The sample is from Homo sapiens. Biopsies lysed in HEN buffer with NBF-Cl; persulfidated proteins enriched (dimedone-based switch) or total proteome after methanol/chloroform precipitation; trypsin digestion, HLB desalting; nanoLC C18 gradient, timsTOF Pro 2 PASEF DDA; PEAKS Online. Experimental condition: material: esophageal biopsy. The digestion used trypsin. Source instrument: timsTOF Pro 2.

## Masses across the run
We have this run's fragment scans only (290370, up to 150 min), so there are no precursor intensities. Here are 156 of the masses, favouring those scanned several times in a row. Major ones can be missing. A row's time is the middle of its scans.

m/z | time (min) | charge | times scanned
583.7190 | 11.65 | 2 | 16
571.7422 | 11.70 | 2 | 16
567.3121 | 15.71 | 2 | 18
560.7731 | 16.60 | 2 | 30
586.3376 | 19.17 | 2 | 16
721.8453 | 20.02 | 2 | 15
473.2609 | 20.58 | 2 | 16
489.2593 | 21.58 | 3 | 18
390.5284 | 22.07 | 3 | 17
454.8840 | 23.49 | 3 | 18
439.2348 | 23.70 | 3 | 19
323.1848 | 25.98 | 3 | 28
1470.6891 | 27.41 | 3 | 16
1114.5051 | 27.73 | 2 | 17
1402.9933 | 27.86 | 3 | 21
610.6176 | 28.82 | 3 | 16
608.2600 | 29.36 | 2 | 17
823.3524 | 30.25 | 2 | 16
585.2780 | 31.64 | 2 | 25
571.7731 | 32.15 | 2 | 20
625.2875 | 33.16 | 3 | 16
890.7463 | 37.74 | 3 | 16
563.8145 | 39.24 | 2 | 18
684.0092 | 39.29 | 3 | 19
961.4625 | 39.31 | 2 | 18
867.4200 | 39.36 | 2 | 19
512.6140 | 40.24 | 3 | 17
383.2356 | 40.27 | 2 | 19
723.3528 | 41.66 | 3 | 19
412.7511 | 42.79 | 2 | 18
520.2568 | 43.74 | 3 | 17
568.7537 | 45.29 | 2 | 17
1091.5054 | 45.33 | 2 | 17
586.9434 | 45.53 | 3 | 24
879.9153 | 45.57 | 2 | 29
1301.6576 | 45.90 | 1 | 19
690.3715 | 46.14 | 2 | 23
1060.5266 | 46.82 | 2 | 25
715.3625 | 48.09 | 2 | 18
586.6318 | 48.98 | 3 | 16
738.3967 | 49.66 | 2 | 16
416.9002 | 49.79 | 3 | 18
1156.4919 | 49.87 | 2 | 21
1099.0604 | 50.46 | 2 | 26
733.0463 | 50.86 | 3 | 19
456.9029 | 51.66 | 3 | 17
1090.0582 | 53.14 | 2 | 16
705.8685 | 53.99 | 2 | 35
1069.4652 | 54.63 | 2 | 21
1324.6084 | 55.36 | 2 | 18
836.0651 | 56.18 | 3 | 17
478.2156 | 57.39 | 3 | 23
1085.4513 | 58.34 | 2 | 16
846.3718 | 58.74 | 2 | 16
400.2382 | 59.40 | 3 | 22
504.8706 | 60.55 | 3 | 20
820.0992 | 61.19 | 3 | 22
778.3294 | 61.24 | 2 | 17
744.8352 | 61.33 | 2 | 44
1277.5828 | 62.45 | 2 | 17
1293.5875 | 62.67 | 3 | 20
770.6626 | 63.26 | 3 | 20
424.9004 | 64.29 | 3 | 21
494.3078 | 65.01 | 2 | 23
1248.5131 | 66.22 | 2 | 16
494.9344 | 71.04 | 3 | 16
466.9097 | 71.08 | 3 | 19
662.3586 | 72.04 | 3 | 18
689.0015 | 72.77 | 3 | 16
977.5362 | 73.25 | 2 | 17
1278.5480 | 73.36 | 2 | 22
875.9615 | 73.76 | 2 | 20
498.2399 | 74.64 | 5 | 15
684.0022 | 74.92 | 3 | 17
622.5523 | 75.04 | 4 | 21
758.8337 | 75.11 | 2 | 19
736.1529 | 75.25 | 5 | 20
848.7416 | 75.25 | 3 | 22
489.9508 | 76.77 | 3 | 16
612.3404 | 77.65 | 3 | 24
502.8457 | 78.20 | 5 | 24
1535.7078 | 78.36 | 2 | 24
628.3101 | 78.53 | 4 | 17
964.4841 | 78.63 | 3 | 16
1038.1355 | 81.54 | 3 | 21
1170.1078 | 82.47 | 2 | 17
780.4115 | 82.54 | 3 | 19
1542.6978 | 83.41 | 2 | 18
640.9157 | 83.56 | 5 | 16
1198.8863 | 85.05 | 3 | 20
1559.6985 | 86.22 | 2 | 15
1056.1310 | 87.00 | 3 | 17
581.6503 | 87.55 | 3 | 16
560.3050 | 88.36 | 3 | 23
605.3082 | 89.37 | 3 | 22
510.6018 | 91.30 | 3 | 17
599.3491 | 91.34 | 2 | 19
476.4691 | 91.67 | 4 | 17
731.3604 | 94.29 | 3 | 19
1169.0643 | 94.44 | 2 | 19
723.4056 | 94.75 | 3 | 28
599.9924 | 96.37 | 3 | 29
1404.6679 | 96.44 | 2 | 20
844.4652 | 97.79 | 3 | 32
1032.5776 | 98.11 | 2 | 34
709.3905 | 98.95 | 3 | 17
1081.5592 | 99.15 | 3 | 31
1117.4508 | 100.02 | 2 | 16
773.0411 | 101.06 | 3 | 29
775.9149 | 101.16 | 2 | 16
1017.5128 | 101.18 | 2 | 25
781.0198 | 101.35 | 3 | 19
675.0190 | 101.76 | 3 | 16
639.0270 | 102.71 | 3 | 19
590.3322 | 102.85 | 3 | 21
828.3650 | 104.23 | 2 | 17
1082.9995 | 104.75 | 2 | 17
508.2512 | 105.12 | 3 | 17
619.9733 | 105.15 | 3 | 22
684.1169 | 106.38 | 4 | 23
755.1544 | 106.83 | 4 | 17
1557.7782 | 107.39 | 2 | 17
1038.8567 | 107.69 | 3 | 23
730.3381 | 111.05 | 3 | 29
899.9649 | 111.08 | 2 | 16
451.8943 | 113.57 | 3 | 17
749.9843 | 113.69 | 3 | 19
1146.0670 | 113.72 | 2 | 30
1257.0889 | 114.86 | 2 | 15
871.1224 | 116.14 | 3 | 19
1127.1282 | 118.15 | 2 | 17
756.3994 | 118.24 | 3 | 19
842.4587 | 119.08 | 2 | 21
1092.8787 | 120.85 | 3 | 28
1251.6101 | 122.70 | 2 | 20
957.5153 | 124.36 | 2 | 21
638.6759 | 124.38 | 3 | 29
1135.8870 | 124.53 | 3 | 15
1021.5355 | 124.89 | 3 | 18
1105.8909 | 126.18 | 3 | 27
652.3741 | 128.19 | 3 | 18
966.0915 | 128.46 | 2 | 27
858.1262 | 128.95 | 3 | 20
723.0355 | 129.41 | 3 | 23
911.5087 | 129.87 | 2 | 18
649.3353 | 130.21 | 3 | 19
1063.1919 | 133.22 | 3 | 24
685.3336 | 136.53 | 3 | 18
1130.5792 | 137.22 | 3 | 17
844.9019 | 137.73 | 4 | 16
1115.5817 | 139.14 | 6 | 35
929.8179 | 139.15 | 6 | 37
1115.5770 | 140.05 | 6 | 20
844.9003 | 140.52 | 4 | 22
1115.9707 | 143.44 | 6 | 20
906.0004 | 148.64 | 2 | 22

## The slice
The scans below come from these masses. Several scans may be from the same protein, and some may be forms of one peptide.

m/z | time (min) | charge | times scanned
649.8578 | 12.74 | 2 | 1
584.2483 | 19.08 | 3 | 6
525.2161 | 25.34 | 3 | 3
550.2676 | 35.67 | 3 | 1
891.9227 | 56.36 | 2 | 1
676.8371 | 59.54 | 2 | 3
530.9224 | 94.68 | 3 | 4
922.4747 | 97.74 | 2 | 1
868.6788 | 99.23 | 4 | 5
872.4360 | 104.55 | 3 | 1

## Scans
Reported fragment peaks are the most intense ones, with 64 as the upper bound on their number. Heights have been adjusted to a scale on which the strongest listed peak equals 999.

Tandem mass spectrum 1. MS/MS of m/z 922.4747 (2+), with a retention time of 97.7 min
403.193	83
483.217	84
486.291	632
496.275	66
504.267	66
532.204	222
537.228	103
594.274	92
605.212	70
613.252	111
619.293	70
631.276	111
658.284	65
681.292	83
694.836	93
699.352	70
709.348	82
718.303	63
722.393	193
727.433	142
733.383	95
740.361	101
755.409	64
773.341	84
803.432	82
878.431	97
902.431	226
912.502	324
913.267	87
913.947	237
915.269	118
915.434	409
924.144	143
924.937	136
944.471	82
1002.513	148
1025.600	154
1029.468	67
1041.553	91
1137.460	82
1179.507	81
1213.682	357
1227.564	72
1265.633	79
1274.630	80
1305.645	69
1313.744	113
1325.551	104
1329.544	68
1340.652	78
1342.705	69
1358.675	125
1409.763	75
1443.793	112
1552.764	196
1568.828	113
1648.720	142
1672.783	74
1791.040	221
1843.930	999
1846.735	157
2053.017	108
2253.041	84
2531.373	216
Fragment annotation: 486.291 (y4+) | 727.433 (y6+ +QI) | 912.502 (y8+ +NA) | 1025.600 (y9+ +L) | 1213.682 (y11+ +ST) | 532.204 (b4+) | 631.276 (b5+ +V) | 718.303 (b6+ +S) | 1358.675 (b12+) | 613.252 (b5-H2O+) | 1029.468 (b9-NH3+) | 1227.564 (b11-H2O+) | 1340.652 (b12-H2O+) | 913.947 (prec-NH3++)
Sequence: SWEEVSTLNAQIPELK (very likely, 90%)
Protein: C-type lectin domain family 4 member K (CD207, Q9UJ71)

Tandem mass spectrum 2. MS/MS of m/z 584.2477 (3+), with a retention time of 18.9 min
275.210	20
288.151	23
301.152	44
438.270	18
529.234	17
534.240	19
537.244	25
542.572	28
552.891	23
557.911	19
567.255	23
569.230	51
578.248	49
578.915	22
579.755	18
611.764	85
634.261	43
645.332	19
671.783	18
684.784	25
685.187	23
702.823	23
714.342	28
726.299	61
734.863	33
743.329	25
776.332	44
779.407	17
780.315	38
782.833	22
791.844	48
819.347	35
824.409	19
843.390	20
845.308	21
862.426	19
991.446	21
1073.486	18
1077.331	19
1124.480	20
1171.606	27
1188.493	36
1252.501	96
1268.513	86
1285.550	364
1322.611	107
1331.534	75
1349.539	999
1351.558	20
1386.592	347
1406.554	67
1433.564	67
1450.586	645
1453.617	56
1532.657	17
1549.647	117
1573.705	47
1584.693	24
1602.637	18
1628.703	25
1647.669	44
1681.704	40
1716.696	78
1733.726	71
Fragment annotation: 275.210 (y2+ +KK) | 438.270 (y3+ +Y) | 569.230 (y8++) | 1252.501 (y9+ +D) | 1349.539 (y10+ +P) | 1450.586 (y11+ +T) | 1549.647 (y12+ +V) | 301.152 (b3+ +NSV) | 1188.493 (y9-CH4SO+) | 1331.534 (y10-H2O+) | 1386.592 (y11-CH4SO+) | 1433.564 (y11-NH3+) | 1532.657 (y12-NH3+) | 578.248 (prec-H2O+++)
Sequence: NSVTPDMM(+15.99)EEM(+31.99)YKK (long shot, 35%); else NSVTPDM(+15.99)M(+31.99)EEMYKK (long shot, 30%); else NSVTPDM(+15.99)MEEM(+31.99)YKK (long shot, 20%)
These differ only in where the modification sits.
Protein: Large ribosomal subunit protein uL18 (RPL5, P46777)

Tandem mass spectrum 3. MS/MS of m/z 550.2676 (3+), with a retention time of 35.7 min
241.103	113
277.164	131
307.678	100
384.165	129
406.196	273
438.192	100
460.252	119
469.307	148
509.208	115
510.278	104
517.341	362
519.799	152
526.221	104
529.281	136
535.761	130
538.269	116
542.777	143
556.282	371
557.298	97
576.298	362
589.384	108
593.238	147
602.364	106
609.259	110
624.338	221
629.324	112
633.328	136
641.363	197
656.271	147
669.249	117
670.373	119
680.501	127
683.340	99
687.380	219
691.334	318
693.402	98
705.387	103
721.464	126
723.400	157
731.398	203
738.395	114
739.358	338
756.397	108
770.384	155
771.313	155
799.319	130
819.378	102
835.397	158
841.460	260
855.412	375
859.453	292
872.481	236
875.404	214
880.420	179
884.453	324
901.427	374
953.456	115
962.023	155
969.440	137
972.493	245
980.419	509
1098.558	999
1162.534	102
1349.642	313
Fragment annotation: 406.196 (y4+) | 576.298 (y6+ +GL) | 691.334 (y7+ +D) | 980.419 (y9+ +SW(+15.99)) | 556.282 (b5+) | 756.397 (b7+ +IS) | 875.404 (y8-H2O+) | 438.192 (y8-H2O++) | 1162.534 (y11-H2O+) | 538.269 (b5-H2O+) | 738.395 (b7-H2O+)
Sequence: NRPTSISW(+15.99)DGLDSGK (toss-up, 40%); else none of these (toss-up, 60%)
Protein: Phosphatidylethanolamine-binding protein 1 (PEBP1, P30086), if the peptide is right

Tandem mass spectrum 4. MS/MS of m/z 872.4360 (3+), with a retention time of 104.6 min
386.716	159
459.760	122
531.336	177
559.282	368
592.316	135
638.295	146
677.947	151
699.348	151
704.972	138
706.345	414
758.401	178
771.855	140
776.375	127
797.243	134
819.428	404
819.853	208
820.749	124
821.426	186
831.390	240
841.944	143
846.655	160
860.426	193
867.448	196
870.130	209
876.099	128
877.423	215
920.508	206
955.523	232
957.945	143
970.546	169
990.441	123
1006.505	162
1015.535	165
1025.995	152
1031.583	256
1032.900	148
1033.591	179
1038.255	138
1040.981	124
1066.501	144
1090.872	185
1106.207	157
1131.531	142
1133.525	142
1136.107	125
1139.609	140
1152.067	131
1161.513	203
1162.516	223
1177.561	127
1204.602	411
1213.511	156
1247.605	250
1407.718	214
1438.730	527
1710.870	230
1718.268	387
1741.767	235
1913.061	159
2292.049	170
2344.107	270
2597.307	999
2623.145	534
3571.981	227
Fragment annotation: 559.282 (y5+) | 706.345 (y6+ +F) | 819.428 (y7+ +I) | 459.760 (y8++ +V) | 1031.583 (y9+ +L) | 1438.730 (y12+ +PM(+15.99)Y) | 1066.501 (y19++) | 1177.561 (b11+)
Sequence: NKLQSYVDAGTPM(+15.99)YLVIFPEGTR (very likely, 90%)
Protein: 1-acyl-sn-glycerol-3-phosphate acyltransferase epsilon (AGPAT5, Q9NUQ2)

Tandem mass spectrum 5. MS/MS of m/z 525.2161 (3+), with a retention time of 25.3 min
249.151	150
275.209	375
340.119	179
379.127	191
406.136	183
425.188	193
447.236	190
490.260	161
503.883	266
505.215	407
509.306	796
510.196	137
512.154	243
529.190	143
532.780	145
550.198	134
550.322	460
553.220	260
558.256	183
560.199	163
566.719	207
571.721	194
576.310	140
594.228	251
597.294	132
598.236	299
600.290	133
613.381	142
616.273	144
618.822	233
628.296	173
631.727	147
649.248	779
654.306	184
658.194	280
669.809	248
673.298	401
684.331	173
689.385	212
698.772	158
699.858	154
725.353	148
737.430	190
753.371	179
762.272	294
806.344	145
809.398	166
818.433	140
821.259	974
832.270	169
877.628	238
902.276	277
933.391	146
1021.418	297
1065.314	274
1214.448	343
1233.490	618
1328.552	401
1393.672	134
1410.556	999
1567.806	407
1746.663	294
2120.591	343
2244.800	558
Fragment annotation: 275.209 (y2+ +KK) | 509.306 (y4+ +AY) | 753.371 (y6+ +ED) | 1021.418 (y8+ +E(+23.96)D) | 649.248 (y10++ +M(+15.99)E) | 1410.556 (y11+ +L) | 821.259 (b6+) | 1065.314 (b8+ +ED) | 566.719 (y9-H2O++) | 503.883 (prec-CH4SO+++)
Sequence: YLM(+15.99)EEDEDAYKK with an aluminium ion in place of three protons (+23.958 Da); the site is not settled (very likely, 90%)
Protein: Large ribosomal subunit protein uL18 (RPL5, P46777)

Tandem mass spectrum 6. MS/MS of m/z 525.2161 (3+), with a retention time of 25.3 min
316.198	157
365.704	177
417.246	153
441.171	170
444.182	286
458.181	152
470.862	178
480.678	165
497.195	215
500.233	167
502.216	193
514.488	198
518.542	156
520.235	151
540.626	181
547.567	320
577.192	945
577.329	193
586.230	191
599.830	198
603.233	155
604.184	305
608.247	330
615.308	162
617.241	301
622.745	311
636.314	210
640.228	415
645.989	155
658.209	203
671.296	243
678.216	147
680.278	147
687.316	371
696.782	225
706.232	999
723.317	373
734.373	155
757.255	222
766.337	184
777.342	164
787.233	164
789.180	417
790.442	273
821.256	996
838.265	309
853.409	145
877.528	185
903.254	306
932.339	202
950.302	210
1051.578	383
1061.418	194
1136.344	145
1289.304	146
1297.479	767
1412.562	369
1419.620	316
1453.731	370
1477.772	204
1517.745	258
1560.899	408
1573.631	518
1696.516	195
Fragment annotation: none
Sequence: no confident match

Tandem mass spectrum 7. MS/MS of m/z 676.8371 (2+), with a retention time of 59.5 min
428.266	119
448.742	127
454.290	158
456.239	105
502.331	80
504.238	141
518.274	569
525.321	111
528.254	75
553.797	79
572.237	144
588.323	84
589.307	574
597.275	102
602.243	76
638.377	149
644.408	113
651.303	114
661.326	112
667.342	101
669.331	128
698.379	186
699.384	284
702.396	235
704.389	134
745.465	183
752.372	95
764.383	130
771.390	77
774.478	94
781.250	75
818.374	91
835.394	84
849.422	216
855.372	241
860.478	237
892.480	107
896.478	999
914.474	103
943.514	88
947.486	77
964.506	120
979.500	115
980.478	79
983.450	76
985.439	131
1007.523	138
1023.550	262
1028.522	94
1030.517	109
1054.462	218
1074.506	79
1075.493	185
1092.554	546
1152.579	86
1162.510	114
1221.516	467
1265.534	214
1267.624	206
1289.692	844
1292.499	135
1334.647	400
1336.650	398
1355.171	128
Fragment annotation: 518.274 (y4+) | 589.307 (y5+ +A) | 702.396 (y6+ +I) | 849.422 (y7+ +M(+15.99)) | 504.238 (b4+) | 835.394 (b7+ +M(+15.99)IA) | 914.474 (y8-CH4SO+) | 1074.506 (y9-H2O+) | 1075.493 (y9-NH3+) | 818.374 (b7-NH3+)
Sequence: FLNEM(+15.99)IAPVM(+15.99)R (long shot, 35%); else none of these (likely, 65%)
Protein: Prenylcysteine oxidase 1 (PCYOX1, Q9UHG3), if the peptide is right

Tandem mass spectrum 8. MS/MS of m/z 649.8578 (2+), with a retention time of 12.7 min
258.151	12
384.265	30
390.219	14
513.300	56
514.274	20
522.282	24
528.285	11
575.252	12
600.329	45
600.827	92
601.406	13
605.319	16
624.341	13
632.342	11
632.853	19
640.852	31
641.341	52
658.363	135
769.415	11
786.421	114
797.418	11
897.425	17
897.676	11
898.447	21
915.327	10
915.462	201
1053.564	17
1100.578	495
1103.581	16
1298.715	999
Fragment annotation: 658.363 (y6+) | 786.421 (y7+ +Q) | 915.462 (y8+ +E) | 522.282 (y9++ +K) | 1100.578 (y10+ +G) | 600.329 (y11++ +V) | 384.265 (b4+) | 513.300 (b5+ +E) | 1053.564 (b10+) | 898.447 (y8-NH3+) | 624.341 (b6-NH3+) | 640.852 (prec-H2O++) | 641.341 (prec-NH3++) | 1298.715 (prec+)
Sequence: VVGKEQGQNLAR (near certain, 99%)
Protein: Ras-related protein Rap-1b (RAP1B, P61224) (or a close relative)

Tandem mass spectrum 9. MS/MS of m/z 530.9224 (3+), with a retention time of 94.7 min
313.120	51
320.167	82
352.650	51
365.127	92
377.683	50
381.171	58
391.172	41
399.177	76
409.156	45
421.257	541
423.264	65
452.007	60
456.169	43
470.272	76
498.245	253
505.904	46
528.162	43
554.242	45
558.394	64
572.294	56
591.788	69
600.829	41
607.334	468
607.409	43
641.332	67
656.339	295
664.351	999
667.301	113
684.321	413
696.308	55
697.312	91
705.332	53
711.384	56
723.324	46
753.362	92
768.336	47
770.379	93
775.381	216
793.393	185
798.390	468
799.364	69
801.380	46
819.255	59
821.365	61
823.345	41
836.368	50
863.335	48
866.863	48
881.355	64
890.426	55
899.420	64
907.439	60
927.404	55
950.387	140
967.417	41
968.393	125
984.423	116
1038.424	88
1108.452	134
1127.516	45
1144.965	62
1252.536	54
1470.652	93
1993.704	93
Fragment annotation: 684.321 (y6+) | 798.390 (y7+ +N) | 793.393 (b7+) | 907.439 (b8+ +N) | 667.301 (y6-NH3+) | 391.172 (y7-NH3++) | 775.381 (b7-H2O+)
Sequence: EAMGKLYNFSTSSR (toss-up, 60%); else none of these (toss-up, 40%)
Protein: Alpha-protein kinase 1 (ALPK1, Q96QP1), if the peptide is right

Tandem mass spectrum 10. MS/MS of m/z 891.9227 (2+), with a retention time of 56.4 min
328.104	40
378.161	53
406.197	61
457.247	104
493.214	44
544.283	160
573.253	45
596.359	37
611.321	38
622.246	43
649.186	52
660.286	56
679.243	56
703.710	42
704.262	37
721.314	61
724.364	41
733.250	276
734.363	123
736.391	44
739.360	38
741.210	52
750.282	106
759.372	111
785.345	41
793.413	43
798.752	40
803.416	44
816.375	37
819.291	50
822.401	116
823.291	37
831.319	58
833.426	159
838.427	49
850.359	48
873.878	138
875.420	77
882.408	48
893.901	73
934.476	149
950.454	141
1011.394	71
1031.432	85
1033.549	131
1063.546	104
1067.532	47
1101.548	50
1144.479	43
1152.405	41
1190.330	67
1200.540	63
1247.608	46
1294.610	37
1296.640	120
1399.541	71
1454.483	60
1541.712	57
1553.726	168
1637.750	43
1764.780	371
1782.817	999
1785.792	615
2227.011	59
Fragment annotation: none
Sequence: none found

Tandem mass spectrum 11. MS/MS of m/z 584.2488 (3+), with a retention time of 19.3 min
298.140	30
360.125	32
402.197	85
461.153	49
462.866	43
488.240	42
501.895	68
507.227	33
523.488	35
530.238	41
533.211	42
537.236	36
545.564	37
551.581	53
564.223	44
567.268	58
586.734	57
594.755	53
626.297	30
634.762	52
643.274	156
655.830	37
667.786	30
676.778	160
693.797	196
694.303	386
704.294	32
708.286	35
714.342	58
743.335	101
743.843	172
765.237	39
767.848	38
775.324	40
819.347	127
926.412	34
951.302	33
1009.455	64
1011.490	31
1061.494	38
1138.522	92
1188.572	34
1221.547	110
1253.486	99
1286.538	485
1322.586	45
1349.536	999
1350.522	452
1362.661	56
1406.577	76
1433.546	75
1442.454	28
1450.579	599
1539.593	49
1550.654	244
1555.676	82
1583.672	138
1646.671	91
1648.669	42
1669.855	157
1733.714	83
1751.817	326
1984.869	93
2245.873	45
Fragment annotation: 714.342 (y5+) | 1349.536 (y10+) | 1450.579 (y11+ +T) | 775.324 (y12++ +V) | 402.197 (b4+) | 1433.546 (y11-NH3+) | 765.237 (internal PDM(+31.99)MEE)
Sequence: NSVTPDM(+31.99)MEEM(+15.99)YKK (long shot, 15%); else NSVTPDMM(+31.99)EEM(+15.99)YKK (long shot, 10%); else none of these (likely, 75%)
These differ only in where the modification sits.
Protein: Large ribosomal subunit protein uL18 (RPL5, P46777), if the peptide is right

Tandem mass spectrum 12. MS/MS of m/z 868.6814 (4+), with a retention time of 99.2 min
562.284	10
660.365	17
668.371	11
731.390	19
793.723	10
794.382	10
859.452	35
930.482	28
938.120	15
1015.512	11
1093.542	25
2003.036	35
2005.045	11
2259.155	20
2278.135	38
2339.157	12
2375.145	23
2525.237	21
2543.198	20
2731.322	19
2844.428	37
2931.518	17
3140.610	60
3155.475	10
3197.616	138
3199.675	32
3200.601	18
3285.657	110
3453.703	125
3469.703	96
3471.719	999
Fragment annotation: 660.365 (y6+) | 731.390 (y7+ +A) | 859.452 (y9+ +GA) | 930.482 (y10+ +A) | 1093.542 (y11+ +Y) | 2003.036 (y19+) | 2375.145 (y22+ +DEQ) | 2731.322 (y25+ +QEV) | 2844.428 (y26+ +L) | 1015.512 (y28+++ +LS) | 3285.657 (y31+ +SGP) | 2278.135 (b20+) | 793.723 (b21+++ +T) | 938.120 (b26+++) | 3155.475 (b29+ +VDE) | 2525.237 (b22-NH3+) | 3471.719 (prec+)
Sequence: WSGPLSLQEVDEQPQHPLHVTYAGAAVDELGK (very likely, 90%)
Protein: Phosphatidylethanolamine-binding protein 1 (PEBP1, P30086)

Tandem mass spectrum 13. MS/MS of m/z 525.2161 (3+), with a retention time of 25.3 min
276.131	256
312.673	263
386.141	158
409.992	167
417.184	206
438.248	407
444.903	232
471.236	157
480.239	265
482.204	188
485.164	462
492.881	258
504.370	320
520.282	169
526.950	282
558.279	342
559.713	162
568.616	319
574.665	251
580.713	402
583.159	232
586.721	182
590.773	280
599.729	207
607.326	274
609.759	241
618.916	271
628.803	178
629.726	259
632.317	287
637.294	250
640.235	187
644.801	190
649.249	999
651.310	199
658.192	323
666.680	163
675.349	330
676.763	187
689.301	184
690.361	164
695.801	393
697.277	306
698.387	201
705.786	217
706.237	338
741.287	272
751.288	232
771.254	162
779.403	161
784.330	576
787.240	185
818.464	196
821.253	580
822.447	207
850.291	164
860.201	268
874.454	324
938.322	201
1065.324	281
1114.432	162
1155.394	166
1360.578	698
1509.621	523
The same precursor as scan 5 and at about the same time. A modification may sit on another residue here, which would move the fragments between the two sites. The peaks in common include scan 5's b6+, b8+ and y10++.
Fragment annotation: 312.673 (y5++) | 649.249 (y10++) | 705.786 (y11++ +L) | 706.237 (b5+) | 821.253 (b6+ +D) | 1065.324 (b8+ +ED) | 640.235 (y10-H2O++) | 697.277 (y11-NH3++)
Sequence: YLM(+15.99)EEDEDAYKK plus an aluminium ion in place of three protons (+23.958 Da), site not determined (very likely, 90%)
Protein: Large ribosomal subunit protein uL18 (RPL5, P46777)

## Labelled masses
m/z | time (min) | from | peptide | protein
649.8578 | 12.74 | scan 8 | VVGKEQGQNLAR | RAP1B (or a close relative)
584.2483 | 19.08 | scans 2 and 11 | NSVTPDMM(+15.99)EEM(+31.99)YKK (site uncertain) | RPL5
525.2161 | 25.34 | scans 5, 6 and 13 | YLM(+15.99)EEDEDAYKK plus an aluminium ion in place of three protons (+23.958 Da), site not determined | RPL5
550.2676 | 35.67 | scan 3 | NRPTSISW(+15.99)DGLDSGK (only a guess) | PEBP1, if the peptide is right
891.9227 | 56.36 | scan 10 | unknown | -
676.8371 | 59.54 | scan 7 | FLNEM(+15.99)IAPVM(+15.99)R (only a guess) | PCYOX1, if the peptide is right
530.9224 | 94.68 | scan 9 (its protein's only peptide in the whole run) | EAMGKLYNFSTSSR (uncertain) | ALPK1, if the peptide is right (rests on one peptide)
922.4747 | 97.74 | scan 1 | SWEEVSTLNAQIPELK | CD207
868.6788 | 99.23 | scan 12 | WSGPLSLQEVDEQPQHPLHVTYAGAAVDELGK | PEBP1
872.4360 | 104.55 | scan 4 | NKLQSYVDAGTPM(+15.99)YLVIFPEGTR | AGPAT5

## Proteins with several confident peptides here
- Scans 2, 5 and 13: 2 peptides of Large ribosomal subunit protein uL18 (RPL5, P46777). These scans cover residues 210-221 and 229-242 of its 297 residues. Scan 11 may belong here too.